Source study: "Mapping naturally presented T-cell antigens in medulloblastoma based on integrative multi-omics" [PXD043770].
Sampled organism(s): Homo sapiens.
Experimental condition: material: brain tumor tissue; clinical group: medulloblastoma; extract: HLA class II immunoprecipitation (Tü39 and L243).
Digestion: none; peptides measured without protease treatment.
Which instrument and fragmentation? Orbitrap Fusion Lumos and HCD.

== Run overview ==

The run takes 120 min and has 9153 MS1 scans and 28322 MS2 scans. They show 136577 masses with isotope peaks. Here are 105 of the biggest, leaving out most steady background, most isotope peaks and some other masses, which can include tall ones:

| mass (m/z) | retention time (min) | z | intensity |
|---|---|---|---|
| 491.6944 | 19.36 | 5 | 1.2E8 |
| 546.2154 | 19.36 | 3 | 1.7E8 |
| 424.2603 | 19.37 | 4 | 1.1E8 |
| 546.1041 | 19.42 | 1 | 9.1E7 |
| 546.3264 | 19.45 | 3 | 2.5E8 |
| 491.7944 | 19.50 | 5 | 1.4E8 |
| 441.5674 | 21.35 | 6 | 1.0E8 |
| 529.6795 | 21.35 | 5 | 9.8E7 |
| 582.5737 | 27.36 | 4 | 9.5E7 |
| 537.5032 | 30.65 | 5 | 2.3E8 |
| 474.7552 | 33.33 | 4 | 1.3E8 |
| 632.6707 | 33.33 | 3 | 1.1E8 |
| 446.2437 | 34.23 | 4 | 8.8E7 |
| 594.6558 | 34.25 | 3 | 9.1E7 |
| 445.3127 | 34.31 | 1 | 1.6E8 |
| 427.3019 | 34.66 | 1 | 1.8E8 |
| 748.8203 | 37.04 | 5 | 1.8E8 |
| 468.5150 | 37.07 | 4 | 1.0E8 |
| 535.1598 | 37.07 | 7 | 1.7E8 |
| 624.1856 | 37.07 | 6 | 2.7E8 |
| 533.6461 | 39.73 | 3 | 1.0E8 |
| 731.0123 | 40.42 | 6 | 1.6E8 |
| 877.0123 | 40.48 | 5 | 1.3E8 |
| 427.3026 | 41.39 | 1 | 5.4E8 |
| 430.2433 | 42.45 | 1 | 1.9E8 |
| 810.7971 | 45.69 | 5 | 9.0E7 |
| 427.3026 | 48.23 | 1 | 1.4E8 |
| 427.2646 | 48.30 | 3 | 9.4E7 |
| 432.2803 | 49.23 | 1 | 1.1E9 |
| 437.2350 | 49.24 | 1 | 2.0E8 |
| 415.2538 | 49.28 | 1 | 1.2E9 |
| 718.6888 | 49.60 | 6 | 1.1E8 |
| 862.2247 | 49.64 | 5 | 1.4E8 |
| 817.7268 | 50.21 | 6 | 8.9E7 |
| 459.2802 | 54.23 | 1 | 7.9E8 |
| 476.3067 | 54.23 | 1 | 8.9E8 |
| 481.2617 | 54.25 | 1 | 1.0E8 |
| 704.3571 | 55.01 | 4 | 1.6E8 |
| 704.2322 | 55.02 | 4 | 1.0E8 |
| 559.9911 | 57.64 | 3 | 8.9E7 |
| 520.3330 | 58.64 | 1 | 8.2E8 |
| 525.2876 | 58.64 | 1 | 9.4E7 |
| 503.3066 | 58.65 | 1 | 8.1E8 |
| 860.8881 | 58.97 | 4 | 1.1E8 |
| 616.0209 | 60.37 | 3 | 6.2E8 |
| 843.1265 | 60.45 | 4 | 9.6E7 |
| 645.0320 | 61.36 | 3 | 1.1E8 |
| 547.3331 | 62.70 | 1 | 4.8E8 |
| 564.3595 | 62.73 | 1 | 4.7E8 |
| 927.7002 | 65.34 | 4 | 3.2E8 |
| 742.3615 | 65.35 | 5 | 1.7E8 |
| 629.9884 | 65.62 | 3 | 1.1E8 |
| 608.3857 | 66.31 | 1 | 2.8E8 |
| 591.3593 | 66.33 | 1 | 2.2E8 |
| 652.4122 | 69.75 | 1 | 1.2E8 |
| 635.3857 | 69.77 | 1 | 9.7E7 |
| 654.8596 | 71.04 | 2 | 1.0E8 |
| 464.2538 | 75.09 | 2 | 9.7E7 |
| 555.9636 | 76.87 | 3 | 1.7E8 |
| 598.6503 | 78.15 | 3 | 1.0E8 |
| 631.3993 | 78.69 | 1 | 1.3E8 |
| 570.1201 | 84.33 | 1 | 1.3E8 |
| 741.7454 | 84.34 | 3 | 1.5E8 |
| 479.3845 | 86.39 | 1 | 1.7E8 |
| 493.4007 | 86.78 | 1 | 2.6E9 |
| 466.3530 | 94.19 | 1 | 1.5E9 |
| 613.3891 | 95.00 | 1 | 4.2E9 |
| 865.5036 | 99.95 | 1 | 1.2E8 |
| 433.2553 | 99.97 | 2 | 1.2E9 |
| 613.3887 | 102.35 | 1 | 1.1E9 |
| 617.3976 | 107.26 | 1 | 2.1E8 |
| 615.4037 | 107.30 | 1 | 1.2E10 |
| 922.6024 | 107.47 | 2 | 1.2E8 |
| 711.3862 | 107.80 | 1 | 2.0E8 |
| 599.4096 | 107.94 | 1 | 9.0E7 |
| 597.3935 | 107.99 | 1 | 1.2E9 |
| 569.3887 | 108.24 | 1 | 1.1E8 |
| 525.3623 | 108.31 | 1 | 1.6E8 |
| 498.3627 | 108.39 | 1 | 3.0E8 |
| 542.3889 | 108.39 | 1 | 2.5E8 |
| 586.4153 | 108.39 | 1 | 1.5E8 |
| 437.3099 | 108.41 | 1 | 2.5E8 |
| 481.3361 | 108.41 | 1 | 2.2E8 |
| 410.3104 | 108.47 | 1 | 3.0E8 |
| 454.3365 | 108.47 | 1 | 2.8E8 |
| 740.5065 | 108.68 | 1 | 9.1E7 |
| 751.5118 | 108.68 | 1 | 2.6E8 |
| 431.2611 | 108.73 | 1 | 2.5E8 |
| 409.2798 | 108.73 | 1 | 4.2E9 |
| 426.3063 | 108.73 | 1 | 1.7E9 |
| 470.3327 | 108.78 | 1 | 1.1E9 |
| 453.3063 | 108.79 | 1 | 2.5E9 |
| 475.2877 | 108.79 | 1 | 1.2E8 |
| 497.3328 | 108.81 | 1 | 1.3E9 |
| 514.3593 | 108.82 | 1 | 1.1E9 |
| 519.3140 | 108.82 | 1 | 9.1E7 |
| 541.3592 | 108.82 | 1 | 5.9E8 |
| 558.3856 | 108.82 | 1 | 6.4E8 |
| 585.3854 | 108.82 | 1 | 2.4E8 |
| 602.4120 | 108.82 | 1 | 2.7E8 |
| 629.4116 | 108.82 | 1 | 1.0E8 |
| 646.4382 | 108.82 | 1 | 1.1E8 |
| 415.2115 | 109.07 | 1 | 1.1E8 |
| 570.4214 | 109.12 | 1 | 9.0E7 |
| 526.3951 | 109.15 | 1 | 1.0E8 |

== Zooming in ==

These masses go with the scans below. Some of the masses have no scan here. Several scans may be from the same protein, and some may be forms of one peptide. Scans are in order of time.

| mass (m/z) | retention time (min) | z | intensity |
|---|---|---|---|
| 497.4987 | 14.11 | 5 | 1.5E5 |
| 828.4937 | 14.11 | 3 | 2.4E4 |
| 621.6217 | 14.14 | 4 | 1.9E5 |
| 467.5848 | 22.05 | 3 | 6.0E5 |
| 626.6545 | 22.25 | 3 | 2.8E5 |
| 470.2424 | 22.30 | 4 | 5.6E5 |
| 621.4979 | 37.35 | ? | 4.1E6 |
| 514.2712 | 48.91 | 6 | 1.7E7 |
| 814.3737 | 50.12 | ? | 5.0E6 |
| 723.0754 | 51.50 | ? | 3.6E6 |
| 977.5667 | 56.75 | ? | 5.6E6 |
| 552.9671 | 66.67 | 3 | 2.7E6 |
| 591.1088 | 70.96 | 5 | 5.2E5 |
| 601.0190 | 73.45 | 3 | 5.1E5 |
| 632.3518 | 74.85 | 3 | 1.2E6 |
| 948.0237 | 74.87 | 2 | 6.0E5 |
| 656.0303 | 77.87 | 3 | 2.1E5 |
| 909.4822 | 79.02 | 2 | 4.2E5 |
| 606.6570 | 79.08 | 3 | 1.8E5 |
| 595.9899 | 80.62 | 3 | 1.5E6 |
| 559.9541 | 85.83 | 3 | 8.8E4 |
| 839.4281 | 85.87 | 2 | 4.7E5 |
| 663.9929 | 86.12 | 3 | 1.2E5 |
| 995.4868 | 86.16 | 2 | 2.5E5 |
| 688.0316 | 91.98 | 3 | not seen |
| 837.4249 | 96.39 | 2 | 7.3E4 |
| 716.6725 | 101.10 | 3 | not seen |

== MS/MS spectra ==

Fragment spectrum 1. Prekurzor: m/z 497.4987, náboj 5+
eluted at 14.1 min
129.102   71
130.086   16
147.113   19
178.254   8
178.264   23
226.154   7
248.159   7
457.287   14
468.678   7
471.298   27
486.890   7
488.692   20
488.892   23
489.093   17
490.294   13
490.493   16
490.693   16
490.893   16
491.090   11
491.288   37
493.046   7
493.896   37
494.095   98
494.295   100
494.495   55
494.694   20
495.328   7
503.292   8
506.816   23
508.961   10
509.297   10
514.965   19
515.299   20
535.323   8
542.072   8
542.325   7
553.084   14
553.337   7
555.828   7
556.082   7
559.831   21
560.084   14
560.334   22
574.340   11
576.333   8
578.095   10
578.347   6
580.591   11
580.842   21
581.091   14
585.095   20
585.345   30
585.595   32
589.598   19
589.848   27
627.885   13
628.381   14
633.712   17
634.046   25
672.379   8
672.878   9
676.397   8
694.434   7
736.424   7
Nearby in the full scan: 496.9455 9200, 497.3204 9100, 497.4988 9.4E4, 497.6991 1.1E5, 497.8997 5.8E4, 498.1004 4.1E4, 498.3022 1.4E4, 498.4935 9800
Top hit: ARTKQTARKSTGGKAPRKQLATK
Probability: 0.90
Alternatives: none
Fragment assignments: 147.113 y1 | 248.159 y2 | 560.334 y5 | 471.298 y8^2+ | 506.816 y9^2+ | 627.885 y12^2+ | 633.712 y18^3+ | 676.397 y19^3+ | 457.287 b4 | 585.345 b5 | 672.379 b13^2+ | 736.424 b14^2+ | 491.288 b14^3+ | 514.965 b15^3+ | 129.102 y1-H2O | 130.086 y1-NH3 | 542.325 y5-H2O | 555.828 b10-H2O^2+ | 493.896 parent-H2O^5+ | 494.095 parent-NH3^5+ | 694.434 int PRKQLA | 494.295 parent-NH3^5+ 13C | 494.495 parent-NH3^5+ 13C2 | 494.694 parent-NH3^5+ 13C3 | 515.299 b15^3+ 13C | 628.381 y12^2+ 13C | 634.046 y18^3+ 13C | 672.878 b13^2+ 13C

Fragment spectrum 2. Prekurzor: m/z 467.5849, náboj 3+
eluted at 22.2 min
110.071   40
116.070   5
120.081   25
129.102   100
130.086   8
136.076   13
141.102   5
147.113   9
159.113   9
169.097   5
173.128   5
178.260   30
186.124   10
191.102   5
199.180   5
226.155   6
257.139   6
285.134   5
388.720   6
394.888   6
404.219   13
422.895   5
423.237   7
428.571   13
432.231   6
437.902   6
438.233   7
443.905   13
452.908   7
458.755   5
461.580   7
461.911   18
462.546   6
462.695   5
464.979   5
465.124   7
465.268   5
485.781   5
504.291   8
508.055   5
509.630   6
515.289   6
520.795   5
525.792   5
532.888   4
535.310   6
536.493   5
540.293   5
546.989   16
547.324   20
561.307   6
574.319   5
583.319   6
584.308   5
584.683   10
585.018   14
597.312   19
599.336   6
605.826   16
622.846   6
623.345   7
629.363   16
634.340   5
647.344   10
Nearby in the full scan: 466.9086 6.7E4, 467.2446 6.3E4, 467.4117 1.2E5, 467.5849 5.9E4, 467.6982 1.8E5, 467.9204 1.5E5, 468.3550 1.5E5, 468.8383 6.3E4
Top hit: KSNISVFTPPDVP
Probability: 0.40
Alternatives: none
Fragment assignments: 116.070 y1 | 629.363 b6 | 388.720 b7^2+ | 257.139 b5-NH3^2+ | 634.340 b12-H2O^2+ | 461.580 parent-H2O^3+ | 461.911 parent-NH3^3+ | 120.081 immonium F

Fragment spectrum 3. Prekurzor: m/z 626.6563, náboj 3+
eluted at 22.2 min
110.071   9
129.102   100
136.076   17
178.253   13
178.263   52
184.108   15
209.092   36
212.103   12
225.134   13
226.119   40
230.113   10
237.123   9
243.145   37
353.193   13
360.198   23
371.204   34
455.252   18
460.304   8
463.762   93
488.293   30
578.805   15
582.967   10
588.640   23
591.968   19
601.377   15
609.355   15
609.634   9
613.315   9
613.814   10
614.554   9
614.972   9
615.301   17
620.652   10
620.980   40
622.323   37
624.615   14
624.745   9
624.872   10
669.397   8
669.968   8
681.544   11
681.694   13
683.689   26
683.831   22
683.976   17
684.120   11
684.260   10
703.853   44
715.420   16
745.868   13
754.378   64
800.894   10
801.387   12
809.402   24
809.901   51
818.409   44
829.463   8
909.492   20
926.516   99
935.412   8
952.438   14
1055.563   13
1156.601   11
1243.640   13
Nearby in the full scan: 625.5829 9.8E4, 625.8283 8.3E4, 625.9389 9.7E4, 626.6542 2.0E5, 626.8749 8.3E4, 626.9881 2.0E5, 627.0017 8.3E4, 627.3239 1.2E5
Top hit: NKQTYSTEPNNLKARN
Probability: 0.99
Alternatives: none
Fragment assignments: 360.198 y3 | 488.293 y4 | 601.377 y5 | 715.420 y6 | 829.463 y7 | 926.516 y8 | 463.762 y8^2+ | 1055.563 y9 | 1156.601 y10 | 578.805 y10^2+ | 1243.640 y11 | 622.323 y11^2+ | 703.853 y12^2+ | 754.378 y13^2+ | 818.409 y14^2+ | 588.640 y15^3+ | 243.145 b2 | 371.204 b3 | 952.438 b8 | 909.492 y8-NH3 | 455.252 y8-NH3^2+ | 613.315 y11-H2O^2+ | 613.814 y11-NH3^2+ | 745.868 y13-NH3^2+ | 809.402 y14-H2O^2+ | 809.901 y14-NH3^2+ | 225.134 b2-H2O | 226.119 b2-NH3 | 353.193 b3-H2O | 935.412 b8-NH3 | 620.652 parent-H2O^3+ | 620.980 parent-NH3^3+ | 184.108 int PN-CO | 212.103 int PN | 230.113 int QT | 136.076 immonium Y

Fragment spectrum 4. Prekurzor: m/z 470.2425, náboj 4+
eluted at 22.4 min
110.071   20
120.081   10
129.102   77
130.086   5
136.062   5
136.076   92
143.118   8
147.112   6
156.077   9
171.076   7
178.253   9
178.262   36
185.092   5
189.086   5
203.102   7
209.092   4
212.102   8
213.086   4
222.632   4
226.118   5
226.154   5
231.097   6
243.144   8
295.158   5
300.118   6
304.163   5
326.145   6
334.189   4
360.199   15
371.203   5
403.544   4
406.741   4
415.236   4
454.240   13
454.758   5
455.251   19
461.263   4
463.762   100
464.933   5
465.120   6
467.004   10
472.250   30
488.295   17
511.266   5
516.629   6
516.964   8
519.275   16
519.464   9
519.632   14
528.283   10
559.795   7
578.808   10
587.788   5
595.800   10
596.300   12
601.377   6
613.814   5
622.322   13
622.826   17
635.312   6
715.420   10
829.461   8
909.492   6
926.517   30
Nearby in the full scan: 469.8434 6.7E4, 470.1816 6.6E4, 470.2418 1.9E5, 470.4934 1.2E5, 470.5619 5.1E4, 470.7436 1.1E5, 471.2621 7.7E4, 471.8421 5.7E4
Same neutral mass as scan 3, at another charge and at about the same time. Shared peaks include that scan's y4, y5, y6, y7, y8, y8^2+, y10^2+ and y11^2+.
Top hit: NKQTYSTEPNNLKARN
Probability: 0.99
Alternatives: none
Fragment assignments: 360.199 y3 | 488.295 y4 | 601.377 y5 | 715.420 y6 | 829.461 y7 | 415.236 y7^2+ | 926.517 y8 | 463.762 y8^2+ | 528.283 y9^2+ | 578.808 y10^2+ | 622.322 y11^2+ | 243.144 b2 | 371.203 b3 | 472.250 b4 | 635.312 b5 | 909.492 y8-NH3 | 455.251 y8-NH3^2+ | 519.275 y9-H2O^2+ | 613.814 y11-NH3^2+ | 226.118 b2-NH3 | 454.240 b4-H2O | 171.076 int ST-H2O | 189.086 int ST | 203.102 int TE-CO | 212.102 int PN | 213.086 int TE-H2O | 231.097 int TE | 326.145 int PNN | 136.076 immonium Y | 622.826 y11^2+ 13C

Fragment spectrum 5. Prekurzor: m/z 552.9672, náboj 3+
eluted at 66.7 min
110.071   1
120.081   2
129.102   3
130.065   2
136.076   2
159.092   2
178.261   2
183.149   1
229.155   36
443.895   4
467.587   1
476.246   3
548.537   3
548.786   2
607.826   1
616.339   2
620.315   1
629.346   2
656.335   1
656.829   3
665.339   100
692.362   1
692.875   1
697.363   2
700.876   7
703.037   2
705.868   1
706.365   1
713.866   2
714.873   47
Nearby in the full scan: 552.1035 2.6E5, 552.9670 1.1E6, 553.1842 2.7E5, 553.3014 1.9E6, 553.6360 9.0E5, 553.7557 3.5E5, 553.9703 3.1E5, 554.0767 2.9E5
Top hit: not identified

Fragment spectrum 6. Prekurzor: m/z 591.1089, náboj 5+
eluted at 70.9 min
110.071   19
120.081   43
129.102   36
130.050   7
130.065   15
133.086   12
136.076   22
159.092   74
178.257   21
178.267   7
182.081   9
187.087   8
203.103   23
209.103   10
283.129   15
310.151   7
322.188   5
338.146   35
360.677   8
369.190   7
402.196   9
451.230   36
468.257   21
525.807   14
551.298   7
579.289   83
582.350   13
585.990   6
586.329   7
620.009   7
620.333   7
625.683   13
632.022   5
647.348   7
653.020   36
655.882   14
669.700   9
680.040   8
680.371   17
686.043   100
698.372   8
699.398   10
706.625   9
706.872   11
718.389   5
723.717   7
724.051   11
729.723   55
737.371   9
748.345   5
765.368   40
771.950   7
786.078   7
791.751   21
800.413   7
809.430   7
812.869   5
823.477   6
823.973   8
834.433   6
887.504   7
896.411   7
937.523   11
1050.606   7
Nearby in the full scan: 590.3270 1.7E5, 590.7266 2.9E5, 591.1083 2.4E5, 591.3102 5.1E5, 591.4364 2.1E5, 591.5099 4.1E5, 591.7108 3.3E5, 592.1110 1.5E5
Top hit: [Acetyl]-SAHLQWMVVRNCSSFLIKRNKQTY
Probability: 0.99
Alternatives: none
Fragment assignments: 182.081 y1 | 283.129 y2 | 809.430 y6 | 937.523 y7 | 1050.606 y8 | 525.807 y8^2+ | 582.350 y9^2+ | 655.882 y10^2+ | 699.398 y11^2+ | 653.020 y16^3+ | 686.043 y17^3+ | 729.723 y18^3+ | 791.751 y19^3+ | 834.433 y20^3+ | 130.050 b1 | 338.146 b3 | 451.230 b4 | 579.289 b5 | 765.368 b6 | 896.411 b7 | 748.345 b6-NH3 | 812.869 b14-NH3^2+ | 310.151 a3 | 551.298 a5 | 737.371 a6 | 209.103 int AH | 322.188 int AHL | 110.071 immonium H | 120.081 immonium F | 136.076 immonium Y | 159.092 immonium W

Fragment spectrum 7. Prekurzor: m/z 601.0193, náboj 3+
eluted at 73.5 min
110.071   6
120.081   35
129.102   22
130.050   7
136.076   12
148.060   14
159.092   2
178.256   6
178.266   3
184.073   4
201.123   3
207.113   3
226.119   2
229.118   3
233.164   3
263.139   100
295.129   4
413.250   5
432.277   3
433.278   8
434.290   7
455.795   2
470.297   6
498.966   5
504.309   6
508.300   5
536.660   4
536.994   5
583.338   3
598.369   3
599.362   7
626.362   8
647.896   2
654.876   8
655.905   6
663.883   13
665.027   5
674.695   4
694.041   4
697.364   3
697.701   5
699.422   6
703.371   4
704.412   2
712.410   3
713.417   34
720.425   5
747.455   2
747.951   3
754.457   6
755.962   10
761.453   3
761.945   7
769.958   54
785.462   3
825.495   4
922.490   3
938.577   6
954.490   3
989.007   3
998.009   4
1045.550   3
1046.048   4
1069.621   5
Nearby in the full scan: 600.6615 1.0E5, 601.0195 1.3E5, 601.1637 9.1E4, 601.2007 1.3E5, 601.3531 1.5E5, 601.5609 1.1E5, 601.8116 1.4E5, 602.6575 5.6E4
Top hit: LDRQIKAIMKEVIPF
Probability: 0.99
Alternatives: none
Fragment assignments: 263.139 y2 | 229.118 b2 | 626.362 b5 | 754.457 b6 | 825.495 b7 | 413.250 b7^2+ | 938.577 b8 | 1069.621 b9 | 599.362 b10^2+ | 663.883 b11^2+ | 713.417 b12^2+ | 769.958 b13^2+ | 654.876 b11-H2O^2+ | 704.412 b12-H2O^2+ | 201.123 a2 | 598.369 a5 | 470.297 int KEVI | 120.081 immonium F

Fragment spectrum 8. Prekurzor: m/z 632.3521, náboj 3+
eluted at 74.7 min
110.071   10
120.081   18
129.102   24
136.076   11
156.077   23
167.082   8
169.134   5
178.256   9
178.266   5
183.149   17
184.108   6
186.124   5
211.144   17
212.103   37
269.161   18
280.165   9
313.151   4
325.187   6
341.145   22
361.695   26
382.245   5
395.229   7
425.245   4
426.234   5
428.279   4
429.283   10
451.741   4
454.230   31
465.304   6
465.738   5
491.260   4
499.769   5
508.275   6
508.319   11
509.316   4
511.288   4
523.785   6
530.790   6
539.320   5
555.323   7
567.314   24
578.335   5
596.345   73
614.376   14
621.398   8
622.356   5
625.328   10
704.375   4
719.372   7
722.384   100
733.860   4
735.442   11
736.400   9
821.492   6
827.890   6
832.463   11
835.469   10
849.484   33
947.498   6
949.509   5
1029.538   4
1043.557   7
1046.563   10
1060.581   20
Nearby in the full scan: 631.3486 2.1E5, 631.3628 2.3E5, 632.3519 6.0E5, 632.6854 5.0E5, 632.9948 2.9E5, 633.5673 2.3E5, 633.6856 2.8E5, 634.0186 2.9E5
Top hit: IPPSILNNPNIPNEIIH
Probability: 0.99
Alternatives: none
Fragment assignments: 156.077 y1 | 269.161 y2 | 382.245 y3 | 511.288 y4 | 625.328 y5 | 722.384 y6 | 361.695 y6^2+ | 835.469 y7 | 949.509 y8 | 1046.563 y9 | 523.785 y9^2+ | 211.144 b2 | 395.229 b4 | 508.319 b5 | 621.398 b6 | 735.442 b7 | 849.484 b8 | 1060.581 b10 | 704.375 y6-H2O | 1029.538 y9-NH3 | 832.463 b8-NH3 | 1043.557 b10-NH3 | 183.149 a2 | 821.492 a8 | 184.108 int NP-CO | 212.103 int NP | 325.187 int PNI | 341.145 int PNE | 454.230 int IPNE | 567.314 int PNEII | 622.356 int PPSILN | 110.071 immonium H

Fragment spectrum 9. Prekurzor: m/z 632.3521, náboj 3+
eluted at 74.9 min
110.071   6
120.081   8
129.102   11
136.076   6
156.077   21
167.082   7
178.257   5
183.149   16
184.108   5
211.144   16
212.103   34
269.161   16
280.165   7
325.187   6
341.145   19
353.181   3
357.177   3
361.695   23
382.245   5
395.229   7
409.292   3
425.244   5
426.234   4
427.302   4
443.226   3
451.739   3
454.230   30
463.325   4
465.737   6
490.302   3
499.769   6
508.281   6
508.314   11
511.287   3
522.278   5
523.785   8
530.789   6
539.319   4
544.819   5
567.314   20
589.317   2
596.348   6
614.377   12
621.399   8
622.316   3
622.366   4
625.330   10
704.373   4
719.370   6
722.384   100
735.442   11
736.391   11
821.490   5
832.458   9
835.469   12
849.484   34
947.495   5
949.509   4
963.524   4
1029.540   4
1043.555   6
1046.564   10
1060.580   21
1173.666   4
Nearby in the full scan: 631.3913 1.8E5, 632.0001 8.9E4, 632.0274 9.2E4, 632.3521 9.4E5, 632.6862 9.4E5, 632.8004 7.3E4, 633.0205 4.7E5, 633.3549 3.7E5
Same precursor as scan 8 and at about the same time. The peaks in common include that scan's y4, y5, y6, y6^2+, y7, y8, y9 and y9^2+.
Top hit: IPPSILNNPNIPNEIIH
Probability: 0.99
Alternatives: none
Fragment assignments: 156.077 y1 | 269.161 y2 | 382.245 y3 | 511.287 y4 | 625.330 y5 | 722.384 y6 | 361.695 y6^2+ | 835.469 y7 | 949.509 y8 | 1046.564 y9 | 523.785 y9^2+ | 211.144 b2 | 395.229 b4 | 508.314 b5 | 621.399 b6 | 735.442 b7 | 849.484 b8 | 1060.580 b10 | 1173.666 b11 | 704.373 y6-H2O | 353.181 y6-NH3^2+ | 1029.540 y9-NH3 | 490.302 b5-H2O | 832.458 b8-NH3 | 1043.555 b10-NH3 | 183.149 a2 | 821.490 a8 | 184.108 int NP-CO | 212.103 int NP | 325.187 int PNI | 341.145 int PNE | 357.177 int NEI | 454.230 int IPNE | 567.314 int PNEII | 110.071 immonium H

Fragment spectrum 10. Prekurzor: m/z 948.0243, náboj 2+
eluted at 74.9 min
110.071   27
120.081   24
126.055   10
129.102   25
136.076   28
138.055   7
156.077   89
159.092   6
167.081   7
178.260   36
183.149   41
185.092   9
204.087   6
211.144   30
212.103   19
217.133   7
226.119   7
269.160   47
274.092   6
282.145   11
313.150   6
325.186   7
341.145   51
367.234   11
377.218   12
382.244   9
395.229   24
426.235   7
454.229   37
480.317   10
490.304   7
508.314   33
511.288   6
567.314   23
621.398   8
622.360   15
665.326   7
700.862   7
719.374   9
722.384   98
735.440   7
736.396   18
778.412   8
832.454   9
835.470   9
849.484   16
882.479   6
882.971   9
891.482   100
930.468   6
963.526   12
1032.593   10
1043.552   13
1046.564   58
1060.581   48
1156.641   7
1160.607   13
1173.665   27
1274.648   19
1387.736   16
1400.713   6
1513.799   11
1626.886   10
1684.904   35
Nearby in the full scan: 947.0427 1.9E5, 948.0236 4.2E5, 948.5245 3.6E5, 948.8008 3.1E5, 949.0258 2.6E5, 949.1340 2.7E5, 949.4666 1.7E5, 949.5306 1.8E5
The same neutral mass as scan 8, at another charge and at about the same time. Recurring here: that scan's b10, y1, y2, y3, y4, y6, y7 and y9.
Top hit: IPPSILNNPNIPNEIIH
Probability: 0.99
Alternatives: none
Fragment assignments: 156.077 y1 | 269.160 y2 | 382.244 y3 | 511.288 y4 | 722.384 y6 | 835.470 y7 | 1046.564 y9 | 1160.607 y10 | 1274.648 y11 | 1387.736 y12 | 1684.904 y15 | 891.482 y16^2+ | 211.144 b2 | 395.229 b4 | 508.314 b5 | 621.398 b6 | 735.440 b7 | 849.484 b8 | 1060.581 b10 | 1173.665 b11 | 1513.799 b14 | 1626.886 b15 | 882.479 y16-H2O^2+ | 882.971 y16-NH3^2+ | 377.218 b4-H2O | 490.304 b5-H2O | 832.454 b8-NH3 | 1043.552 b10-NH3 | 1156.641 b11-NH3 | 183.149 a2 | 367.234 a4 | 480.317 a5 | 167.081 int PS-H2O | 185.092 int PS | 212.103 int NP | 282.145 int PPS | 325.186 int PNI | 341.145 int PNE | 454.229 int IPNE | 567.314 int PNEII | 622.360 int PPSILN | 665.326 int PNIPNE | 110.071 immonium H

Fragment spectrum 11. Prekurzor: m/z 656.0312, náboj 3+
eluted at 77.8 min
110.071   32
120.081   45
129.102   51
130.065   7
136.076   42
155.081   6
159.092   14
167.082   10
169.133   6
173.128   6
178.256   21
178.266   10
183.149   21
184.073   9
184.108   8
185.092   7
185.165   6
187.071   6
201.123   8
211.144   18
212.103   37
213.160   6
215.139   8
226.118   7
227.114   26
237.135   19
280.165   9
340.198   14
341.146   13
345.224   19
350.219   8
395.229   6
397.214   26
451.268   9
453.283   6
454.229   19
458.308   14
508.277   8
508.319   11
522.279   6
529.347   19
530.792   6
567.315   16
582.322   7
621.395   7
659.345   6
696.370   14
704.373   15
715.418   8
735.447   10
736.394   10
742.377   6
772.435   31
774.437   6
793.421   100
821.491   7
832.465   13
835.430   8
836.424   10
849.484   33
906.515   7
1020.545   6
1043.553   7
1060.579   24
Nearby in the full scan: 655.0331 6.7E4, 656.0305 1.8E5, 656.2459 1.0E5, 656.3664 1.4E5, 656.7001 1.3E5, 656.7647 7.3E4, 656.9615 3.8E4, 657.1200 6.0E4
Compared with scan 8, this peptide measures about 71.04 Da heavier. Shared peaks include that scan's b2, b4, b5, b6, b7, b8 and b10. Moved by the same mass: scan 8's y1 to 227.114 (y2 here), y2 to 340.198 (y3 here), y3 to 453.283 (y4 here), y4 to 582.322 (y5 here), y5 to 696.370 (y6 here).
Top hit: IPPSILNNPNIPNEIIHA
Probability: 0.99
Alternatives: none
Fragment assignments: 227.114 y2 | 340.198 y3 | 453.283 y4 | 582.322 y5 | 696.370 y6 | 793.421 y7 | 397.214 y7^2+ | 906.515 y8 | 1020.545 y9 | 211.144 b2 | 395.229 b4 | 508.319 b5 | 621.395 b6 | 735.447 b7 | 849.484 b8 | 1060.579 b10 | 832.465 b8-NH3 | 1043.553 b10-NH3 | 183.149 a2 | 821.491 a8 | 341.146 int PNE | 454.229 int IPNE | 567.315 int PNEII | 704.373 int PNEIIH | 110.071 immonium H

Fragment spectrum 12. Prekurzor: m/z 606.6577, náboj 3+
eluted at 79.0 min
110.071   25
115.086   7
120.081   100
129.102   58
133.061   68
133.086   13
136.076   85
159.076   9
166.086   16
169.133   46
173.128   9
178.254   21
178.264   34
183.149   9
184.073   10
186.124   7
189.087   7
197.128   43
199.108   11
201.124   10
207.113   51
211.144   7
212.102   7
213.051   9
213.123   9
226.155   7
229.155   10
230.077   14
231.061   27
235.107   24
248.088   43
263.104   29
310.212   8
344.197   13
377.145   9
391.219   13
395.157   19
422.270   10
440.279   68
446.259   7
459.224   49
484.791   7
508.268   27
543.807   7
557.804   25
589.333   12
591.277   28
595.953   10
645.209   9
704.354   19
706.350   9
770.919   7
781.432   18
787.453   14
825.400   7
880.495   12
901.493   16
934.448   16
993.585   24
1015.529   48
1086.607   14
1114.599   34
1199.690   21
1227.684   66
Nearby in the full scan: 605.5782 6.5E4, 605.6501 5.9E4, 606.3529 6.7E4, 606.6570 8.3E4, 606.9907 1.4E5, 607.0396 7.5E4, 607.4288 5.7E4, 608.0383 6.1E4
Top hit: AYPRISVNNVLPVFDN
Probability: 0.99
Alternatives: none
Fragment assignments: 133.061 y1 | 248.088 y2 | 395.157 y3 | 591.277 y5 | 704.354 y6 | 235.107 b2 | 787.453 b7 | 901.493 b8 | 1015.529 b9 | 508.268 b9^2+ | 1114.599 b10 | 557.804 b10^2+ | 1227.684 b11 | 230.077 y2-H2O | 231.061 y2-NH3 | 377.145 y3-H2O | 207.113 a2 | 1086.607 a10 | 1199.690 a11 | 169.133 int PV-CO | 173.128 int IS-CO | 183.149 int LP-CO | 197.128 int PV | 201.124 int IS | 211.144 int LP | 263.104 int FD | 310.212 int VLP | 344.197 int PVF | 459.224 int PVFD | 120.081 immonium F | 136.076 immonium Y

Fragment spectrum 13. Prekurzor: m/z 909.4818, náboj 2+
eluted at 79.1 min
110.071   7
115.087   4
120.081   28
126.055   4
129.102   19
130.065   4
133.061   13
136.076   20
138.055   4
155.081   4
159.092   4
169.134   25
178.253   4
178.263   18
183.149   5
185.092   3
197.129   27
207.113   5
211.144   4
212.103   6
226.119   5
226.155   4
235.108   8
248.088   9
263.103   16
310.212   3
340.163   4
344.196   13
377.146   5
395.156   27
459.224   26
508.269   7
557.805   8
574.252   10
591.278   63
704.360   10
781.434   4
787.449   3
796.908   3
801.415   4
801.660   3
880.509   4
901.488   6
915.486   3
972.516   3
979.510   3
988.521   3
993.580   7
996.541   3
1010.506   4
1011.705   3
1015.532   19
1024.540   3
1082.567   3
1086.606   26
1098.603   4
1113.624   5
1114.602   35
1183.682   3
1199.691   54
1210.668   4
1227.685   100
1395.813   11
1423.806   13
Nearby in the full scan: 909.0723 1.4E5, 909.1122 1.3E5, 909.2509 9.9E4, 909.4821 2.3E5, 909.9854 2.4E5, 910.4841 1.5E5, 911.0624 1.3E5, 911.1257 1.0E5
The same neutral mass as scan 12, in a different charge state and at about the same time. The peaks in common include that scan's b10, b10^2+, b11, y1, y2, y3, y5 and y6.
Top hit: AYPRISVNNVLPVFDN
Probability: 0.99
Alternatives: none
Fragment assignments: 133.061 y1 | 248.088 y2 | 395.156 y3 | 591.278 y5 | 704.360 y6 | 235.108 b2 | 787.449 b7 | 901.488 b8 | 1015.532 b9 | 508.269 b9^2+ | 1114.602 b10 | 557.805 b10^2+ | 1227.685 b11 | 1423.806 b13 | 377.146 y3-H2O | 574.252 y5-NH3 | 1210.668 b11-NH3 | 207.113 a2 | 1086.606 a10 | 1199.691 a11 | 1395.813 a13 | 169.134 int PV-CO | 183.149 int LP-CO | 197.129 int PV | 211.144 int LP | 263.103 int FD | 310.212 int VLP | 344.196 int PVF | 459.224 int PVFD | 120.081 immonium F | 136.076 immonium Y

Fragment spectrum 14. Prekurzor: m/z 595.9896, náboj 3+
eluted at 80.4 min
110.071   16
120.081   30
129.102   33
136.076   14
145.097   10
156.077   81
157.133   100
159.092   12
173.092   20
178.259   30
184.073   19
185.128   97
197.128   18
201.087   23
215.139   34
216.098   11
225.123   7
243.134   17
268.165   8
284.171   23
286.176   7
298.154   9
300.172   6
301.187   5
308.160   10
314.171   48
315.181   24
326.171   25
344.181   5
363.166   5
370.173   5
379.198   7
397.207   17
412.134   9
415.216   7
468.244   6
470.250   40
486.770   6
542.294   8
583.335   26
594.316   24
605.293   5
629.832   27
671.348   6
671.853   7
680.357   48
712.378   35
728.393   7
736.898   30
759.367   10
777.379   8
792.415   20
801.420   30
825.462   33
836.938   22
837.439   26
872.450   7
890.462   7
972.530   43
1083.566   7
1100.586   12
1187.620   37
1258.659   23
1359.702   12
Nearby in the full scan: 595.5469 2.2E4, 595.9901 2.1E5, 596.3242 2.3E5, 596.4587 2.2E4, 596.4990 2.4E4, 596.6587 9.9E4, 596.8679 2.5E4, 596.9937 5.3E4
Top hit: LAELTASQFLEIWKH
Probability: 0.99
Alternatives: none
Fragment assignments: 156.077 y1 | 284.171 y2 | 470.250 y3 | 583.335 y4 | 712.378 y5 | 825.462 y6 | 972.530 y7 | 486.770 y7^2+ | 1100.586 y8 | 1187.620 y9 | 594.316 y9^2+ | 1258.659 y10 | 629.832 y10^2+ | 1359.702 y11 | 680.357 y11^2+ | 736.898 y12^2+ | 801.420 y13^2+ | 836.938 y14^2+ | 185.128 b2 | 314.171 b3 | 1083.566 y8-NH3 | 671.348 y11-H2O^2+ | 792.415 y13-H2O^2+ | 157.133 a2 | 286.176 a3 | 145.097 int TA-CO | 173.092 int TA | 197.128 int LT-H2O | 201.087 int AE | 215.139 int LT | 216.098 int SQ | 225.123 int EL-H2O | 243.134 int EL | 300.172 int IW | 315.181 int WK | 326.171 int ELT-H2O | 344.181 int ELT | 363.166 int SQF | 415.216 int AELT | 542.294 int LEIW | 110.071 immonium H | 120.081 immonium F | 159.092 immonium W | 671.853 y11-H2O^2+ 13C | 837.439 y14^2+ 13C

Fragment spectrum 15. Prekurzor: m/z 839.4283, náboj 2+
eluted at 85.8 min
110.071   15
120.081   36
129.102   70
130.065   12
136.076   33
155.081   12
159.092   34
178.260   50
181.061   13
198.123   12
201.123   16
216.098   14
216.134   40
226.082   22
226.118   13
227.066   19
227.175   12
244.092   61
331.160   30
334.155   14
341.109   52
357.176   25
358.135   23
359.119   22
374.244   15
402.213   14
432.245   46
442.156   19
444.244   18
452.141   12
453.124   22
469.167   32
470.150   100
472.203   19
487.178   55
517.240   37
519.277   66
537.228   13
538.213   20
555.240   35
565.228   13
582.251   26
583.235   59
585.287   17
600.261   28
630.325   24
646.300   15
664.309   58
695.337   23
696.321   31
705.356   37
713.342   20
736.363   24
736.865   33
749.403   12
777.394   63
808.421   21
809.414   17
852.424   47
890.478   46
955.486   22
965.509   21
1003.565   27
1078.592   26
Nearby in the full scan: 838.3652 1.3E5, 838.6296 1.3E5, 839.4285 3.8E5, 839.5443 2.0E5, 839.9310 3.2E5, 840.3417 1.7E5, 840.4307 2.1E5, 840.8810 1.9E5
Top hit: QDNEILIFWSKDIG
Probability: 0.99
Alternatives: none
Fragment assignments: 432.245 y4 | 519.277 y5 | 705.356 y6 | 852.424 y7 | 965.509 y8 | 1078.592 y9 | 244.092 b2 | 358.135 b3 | 487.178 b4 | 600.261 b5 | 713.342 b6 | 226.082 b2-H2O | 227.066 b2-NH3 | 341.109 b3-NH3 | 469.167 b4-H2O | 470.150 b4-NH3 | 582.251 b5-H2O | 583.235 b5-NH3 | 695.337 b6-H2O | 696.321 b6-NH3 | 808.421 b7-H2O | 955.486 b8-H2O | 736.363 b12-H2O^2+ | 216.098 a2 | 198.123 int SK-H2O | 216.134 int SK | 227.175 int IL | 331.160 int SKD | 334.155 int FW | 357.176 int NEI | 359.119 int DNE | 374.244 int LIF | 402.213 int WSK | 444.244 int SKDI | 472.203 int DNEI | 517.240 int WSKD | 120.081 immonium F | 159.092 immonium W | 736.865 b12-H2O^2+ 13C

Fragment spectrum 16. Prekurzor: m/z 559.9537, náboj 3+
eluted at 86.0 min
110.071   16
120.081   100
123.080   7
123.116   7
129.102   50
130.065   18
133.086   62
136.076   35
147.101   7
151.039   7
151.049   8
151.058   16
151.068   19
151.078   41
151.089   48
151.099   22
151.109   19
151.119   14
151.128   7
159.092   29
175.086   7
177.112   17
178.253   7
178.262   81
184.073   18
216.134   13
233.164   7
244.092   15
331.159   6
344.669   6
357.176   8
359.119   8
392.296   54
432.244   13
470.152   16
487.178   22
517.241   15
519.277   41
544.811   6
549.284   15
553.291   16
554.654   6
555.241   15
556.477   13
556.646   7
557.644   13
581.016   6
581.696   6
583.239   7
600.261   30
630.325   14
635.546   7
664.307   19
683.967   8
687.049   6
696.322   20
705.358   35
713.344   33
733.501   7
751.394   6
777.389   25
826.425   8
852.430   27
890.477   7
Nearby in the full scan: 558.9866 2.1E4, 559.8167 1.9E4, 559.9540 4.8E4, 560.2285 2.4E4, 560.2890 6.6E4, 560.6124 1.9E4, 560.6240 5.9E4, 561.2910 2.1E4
The same neutral mass as scan 15, in a different charge state and at about the same time. The peaks in common include that scan's b2, b4, b5, b6, y4, y5, y6 and y7.
Top hit: QDNEILIFWSKDIG
Probability: 0.99
Alternatives: none
Fragment assignments: 432.244 y4 | 519.277 y5 | 705.358 y6 | 852.430 y7 | 244.092 b2 | 487.178 b4 | 600.261 b5 | 713.344 b6 | 826.425 b7 | 344.669 y6-NH3^2+ | 470.152 b4-NH3 | 583.239 b5-NH3 | 696.322 b6-NH3 | 331.159 int SKD | 357.176 int NEI | 359.119 int DNE | 517.241 int WSKD | 549.284 int FWSK | 120.081 immonium F | 159.092 immonium W

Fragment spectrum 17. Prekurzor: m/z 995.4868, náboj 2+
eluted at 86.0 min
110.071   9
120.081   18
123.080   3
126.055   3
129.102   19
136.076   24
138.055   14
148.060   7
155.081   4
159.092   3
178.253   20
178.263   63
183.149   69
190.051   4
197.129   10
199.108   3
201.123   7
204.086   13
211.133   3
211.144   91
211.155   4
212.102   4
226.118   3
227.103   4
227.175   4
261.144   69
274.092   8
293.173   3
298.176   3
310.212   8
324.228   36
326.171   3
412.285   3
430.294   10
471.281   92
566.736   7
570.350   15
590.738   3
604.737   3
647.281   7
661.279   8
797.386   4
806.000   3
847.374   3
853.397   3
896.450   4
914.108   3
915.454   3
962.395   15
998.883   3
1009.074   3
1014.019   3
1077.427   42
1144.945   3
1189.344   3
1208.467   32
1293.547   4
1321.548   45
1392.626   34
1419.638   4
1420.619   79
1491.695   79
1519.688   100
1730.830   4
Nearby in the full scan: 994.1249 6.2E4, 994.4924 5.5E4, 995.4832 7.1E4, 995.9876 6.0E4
Top hit: SGGYYRYDDMLVVPIIE
Probability: 0.99
Alternatives: none
Fragment assignments: 148.060 y1 | 261.144 y2 | 471.281 y4 | 570.350 y5 | 847.374 b7 | 962.395 b8 | 1077.427 b9 | 1208.467 b10 | 604.737 b10^2+ | 1321.548 b11 | 661.279 b11^2+ | 1420.619 b12 | 1519.688 b13 | 1392.626 a12 | 1491.695 a13 | 183.149 int PI-CO | 197.129 int VP | 211.144 int PI | 227.175 int II | 310.212 int VPI | 324.228 int PII | 136.076 immonium Y

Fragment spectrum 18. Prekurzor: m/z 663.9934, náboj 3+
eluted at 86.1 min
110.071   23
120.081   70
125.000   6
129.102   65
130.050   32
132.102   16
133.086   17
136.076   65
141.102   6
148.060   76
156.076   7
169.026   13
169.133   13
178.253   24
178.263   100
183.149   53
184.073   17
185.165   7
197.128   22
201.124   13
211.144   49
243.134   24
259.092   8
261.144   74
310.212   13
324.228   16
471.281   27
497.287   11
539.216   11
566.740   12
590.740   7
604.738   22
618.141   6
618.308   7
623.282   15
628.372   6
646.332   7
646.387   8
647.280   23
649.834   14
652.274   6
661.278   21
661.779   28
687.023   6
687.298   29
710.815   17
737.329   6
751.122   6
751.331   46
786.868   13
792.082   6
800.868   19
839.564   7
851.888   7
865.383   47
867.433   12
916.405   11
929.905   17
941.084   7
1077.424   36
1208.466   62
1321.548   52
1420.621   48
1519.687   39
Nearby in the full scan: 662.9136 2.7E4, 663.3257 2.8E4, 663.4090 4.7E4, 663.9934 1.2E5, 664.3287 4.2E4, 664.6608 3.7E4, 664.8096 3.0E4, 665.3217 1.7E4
Same neutral mass as scan 17, at another charge and at about the same time. Shared peaks include that scan's b10^2+, b11, b11^2+, b12, b13, y1, y2 and y4.
Top hit: SGGYYRYDDMLVVPIIE
Probability: 0.90
Alternatives: none
Fragment assignments: 148.060 y1 | 261.144 y2 | 471.281 y4 | 1077.424 b9 | 539.216 b9^2+ | 1208.466 b10 | 604.738 b10^2+ | 1321.548 b11 | 661.278 b11^2+ | 1420.621 b12 | 710.815 b12^2+ | 1519.687 b13 | 130.050 y1-H2O | 243.134 y2-H2O | 184.073 b3-H2O | 652.274 b11-H2O^2+ | 169.133 int VP-CO | 183.149 int PI-CO | 197.128 int VP | 211.144 int PI | 310.212 int VPI | 324.228 int PII | 136.076 immonium Y | 661.779 b11^2+ 13C

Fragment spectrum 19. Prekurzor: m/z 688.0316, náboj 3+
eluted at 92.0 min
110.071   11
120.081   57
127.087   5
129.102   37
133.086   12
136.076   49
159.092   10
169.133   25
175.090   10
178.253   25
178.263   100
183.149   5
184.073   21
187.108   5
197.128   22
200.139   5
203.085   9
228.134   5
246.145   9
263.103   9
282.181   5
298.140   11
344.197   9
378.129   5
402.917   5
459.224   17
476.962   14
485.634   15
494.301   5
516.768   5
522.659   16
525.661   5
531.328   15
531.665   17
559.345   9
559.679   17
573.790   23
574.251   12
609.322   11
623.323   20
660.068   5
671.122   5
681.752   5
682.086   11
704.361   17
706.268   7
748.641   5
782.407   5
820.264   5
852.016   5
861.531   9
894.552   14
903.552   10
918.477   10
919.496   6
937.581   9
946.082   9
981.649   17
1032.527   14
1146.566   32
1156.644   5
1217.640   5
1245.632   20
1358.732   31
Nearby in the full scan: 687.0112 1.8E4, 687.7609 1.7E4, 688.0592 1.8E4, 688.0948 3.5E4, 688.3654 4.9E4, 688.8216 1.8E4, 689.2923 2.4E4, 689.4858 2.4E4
Top hit: MAYPRISVNNVLPVFDNL
Probability: 0.90
Alternatives: none
Fragment assignments: 246.145 y2 | 704.361 y6 | 203.085 b2 | 1032.527 b9 | 516.768 b9^2+ | 1146.566 b10 | 573.790 b10^2+ | 1245.632 b11 | 623.323 b11^2+ | 1358.732 b12 | 228.134 y2-H2O | 175.090 a2 | 1217.640 a11 | 344.197 int PVF | 459.224 int PVFD | 120.081 immonium F | 136.076 immonium Y

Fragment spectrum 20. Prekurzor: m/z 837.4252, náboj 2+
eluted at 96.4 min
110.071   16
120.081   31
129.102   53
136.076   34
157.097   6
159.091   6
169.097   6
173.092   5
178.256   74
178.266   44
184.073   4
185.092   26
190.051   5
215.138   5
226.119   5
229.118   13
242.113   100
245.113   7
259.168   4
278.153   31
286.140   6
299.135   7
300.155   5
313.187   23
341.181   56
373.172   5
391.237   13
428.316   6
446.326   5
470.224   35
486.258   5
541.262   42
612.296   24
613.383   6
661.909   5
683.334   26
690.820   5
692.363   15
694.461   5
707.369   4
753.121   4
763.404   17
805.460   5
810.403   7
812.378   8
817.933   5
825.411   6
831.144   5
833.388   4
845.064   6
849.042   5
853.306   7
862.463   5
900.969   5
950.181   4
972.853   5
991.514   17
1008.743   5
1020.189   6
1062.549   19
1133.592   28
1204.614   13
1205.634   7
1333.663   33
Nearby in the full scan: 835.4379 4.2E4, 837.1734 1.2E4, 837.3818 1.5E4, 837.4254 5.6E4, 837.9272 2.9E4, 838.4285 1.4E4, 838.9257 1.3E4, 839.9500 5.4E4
Top hit: [Acetyl]-AAGVEAAAEVAATEIKM
Probability: 0.99
Alternatives: none
Fragment assignments: 278.153 y2 | 391.237 y3 | 692.363 y6 | 763.404 y7 | 862.463 y8 | 991.514 y9 | 1062.549 y10 | 1133.592 y11 | 1204.614 y12 | 1333.663 y13 | 185.092 b2 | 242.113 b3 | 341.181 b4 | 470.224 b5 | 541.262 b6 | 612.296 b7 | 683.334 b8 | 812.378 b9 | 157.097 a2 | 313.187 a4 | 173.092 int AT | 229.118 int VE | 286.140 int GVE | 300.155 int VEA | 373.172 int AATE

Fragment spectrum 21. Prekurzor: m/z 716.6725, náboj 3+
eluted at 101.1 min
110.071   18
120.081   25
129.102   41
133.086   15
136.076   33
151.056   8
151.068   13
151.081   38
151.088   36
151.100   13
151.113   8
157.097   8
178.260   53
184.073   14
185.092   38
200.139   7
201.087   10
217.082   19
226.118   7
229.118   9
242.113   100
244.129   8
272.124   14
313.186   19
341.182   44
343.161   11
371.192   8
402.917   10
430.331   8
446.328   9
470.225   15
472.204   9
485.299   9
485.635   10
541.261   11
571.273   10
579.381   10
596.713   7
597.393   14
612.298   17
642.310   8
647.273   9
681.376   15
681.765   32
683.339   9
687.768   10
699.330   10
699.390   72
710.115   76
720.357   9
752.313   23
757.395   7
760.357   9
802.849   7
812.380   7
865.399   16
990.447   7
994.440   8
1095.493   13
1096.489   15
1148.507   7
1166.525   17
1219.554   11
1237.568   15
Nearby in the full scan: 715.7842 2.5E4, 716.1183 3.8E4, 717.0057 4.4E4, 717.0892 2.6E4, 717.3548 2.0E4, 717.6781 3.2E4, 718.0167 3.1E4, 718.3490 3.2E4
Relative to scan 20, this peptide measures about 474.16 Da heavier. Shared peaks include scan 20's b2, b3, b4, b5, b6, b7, b8 and b9. Shifted by that mass: scan 20's y2 to 752.313 (y6 here), y3 to 865.399 (y7 here), y6 to 1166.525 (y10 here), y7 to 1237.568 (y11 here).
Top hit: [Acetyl]-AAGVEAAAEVAATEIKMEEES
Probability: 0.99
Alternatives: none
Fragment assignments: 752.313 y6 | 865.399 y7 | 994.440 y8 | 1095.493 y9 | 1166.525 y10 | 1237.568 y11 | 185.092 b2 | 242.113 b3 | 341.182 b4 | 470.225 b5 | 541.261 b6 | 612.298 b7 | 683.339 b8 | 812.380 b9 | 217.082 y2-H2O | 1148.507 y10-H2O | 1219.554 y11-H2O | 157.097 a2 | 313.186 a4 | 226.118 int AAT-H2O | 244.129 int AAT | 272.124 int EAA | 343.161 int EAAA | 371.192 int VEAA | 1096.489 y9 13C

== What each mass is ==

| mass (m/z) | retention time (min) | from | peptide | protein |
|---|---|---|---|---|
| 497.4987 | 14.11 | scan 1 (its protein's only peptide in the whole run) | ARTKQTARKSTGGKAPRKQLATK | H3-3A (or a close relative) (rests on one peptide) |
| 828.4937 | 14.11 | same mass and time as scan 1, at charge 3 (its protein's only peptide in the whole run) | ARTKQTARKSTGGKAPRKQLATK | H3-3A (or a close relative) (rests on one peptide) |
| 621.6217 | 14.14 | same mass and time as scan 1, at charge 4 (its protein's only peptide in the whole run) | ARTKQTARKSTGGKAPRKQLATK | H3-3A (or a close relative) (rests on one peptide) |
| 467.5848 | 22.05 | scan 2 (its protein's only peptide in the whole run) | KSNISVFTPPDVP (only a guess) | PTPRQ, if the peptide is right (rests on one peptide) |
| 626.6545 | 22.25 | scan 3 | NKQTYSTEPNNLKARN | RPL28 |
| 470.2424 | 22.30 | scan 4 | NKQTYSTEPNNLKARN | RPL28 |
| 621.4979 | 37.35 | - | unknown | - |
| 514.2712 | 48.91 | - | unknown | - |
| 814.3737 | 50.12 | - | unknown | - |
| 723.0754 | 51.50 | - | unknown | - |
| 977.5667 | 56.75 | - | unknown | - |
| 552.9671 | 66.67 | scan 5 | unknown | - |
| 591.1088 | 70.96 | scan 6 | [Acetyl]-SAHLQWMVVRNCSSFLIKRNKQTY | RPL28 |
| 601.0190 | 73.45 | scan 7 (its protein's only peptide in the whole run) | LDRQIKAIMKEVIPF | PCM1 (rests on one peptide) |
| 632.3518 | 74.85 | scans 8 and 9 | IPPSILNNPNIPNEIIH | HNRNPM |
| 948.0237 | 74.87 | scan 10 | IPPSILNNPNIPNEIIH | HNRNPM |
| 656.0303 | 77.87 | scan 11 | IPPSILNNPNIPNEIIHA | HNRNPM |
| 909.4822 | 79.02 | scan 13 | AYPRISVNNVLPVFDN | CTSD |
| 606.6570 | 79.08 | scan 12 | AYPRISVNNVLPVFDN | CTSD |
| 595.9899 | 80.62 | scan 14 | LAELTASQFLEIWKH | CALB2 |
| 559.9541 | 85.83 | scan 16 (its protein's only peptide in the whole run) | QDNEILIFWSKDIG | CRP (rests on one peptide) |
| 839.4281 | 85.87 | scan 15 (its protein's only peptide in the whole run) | QDNEILIFWSKDIG | CRP (rests on one peptide) |
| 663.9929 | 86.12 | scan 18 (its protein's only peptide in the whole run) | SGGYYRYDDMLVVPIIE | APIP (rests on one peptide) |
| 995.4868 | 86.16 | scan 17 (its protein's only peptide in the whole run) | SGGYYRYDDMLVVPIIE | APIP (rests on one peptide) |
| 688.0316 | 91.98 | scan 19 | MAYPRISVNNVLPVFDNL | CTSD |
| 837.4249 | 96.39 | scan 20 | [Acetyl]-AAGVEAAAEVAATEIKM | HNRNPM |
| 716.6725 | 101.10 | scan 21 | [Acetyl]-AAGVEAAAEVAATEIKMEEES | HNRNPM |

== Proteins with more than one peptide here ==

- Scans 3, 4 and 6: 2 peptides of Large ribosomal subunit protein eL28 (RPL28, P46779). These scans cover residues 2-36 of its 137 residues.
- Scans 8, 9, 10, 11, 20 and 21: 4 peptides of Heterogeneous nuclear ribonucleoprotein M (HNRNPM, P52272). These scans cover residues 2-22 and 179-196 of its 730 residues.
- Scans 12, 13 and 19: 2 peptides of Cathepsin D (CTSD, P07339). These scans cover residues 201-218 of its 412 residues.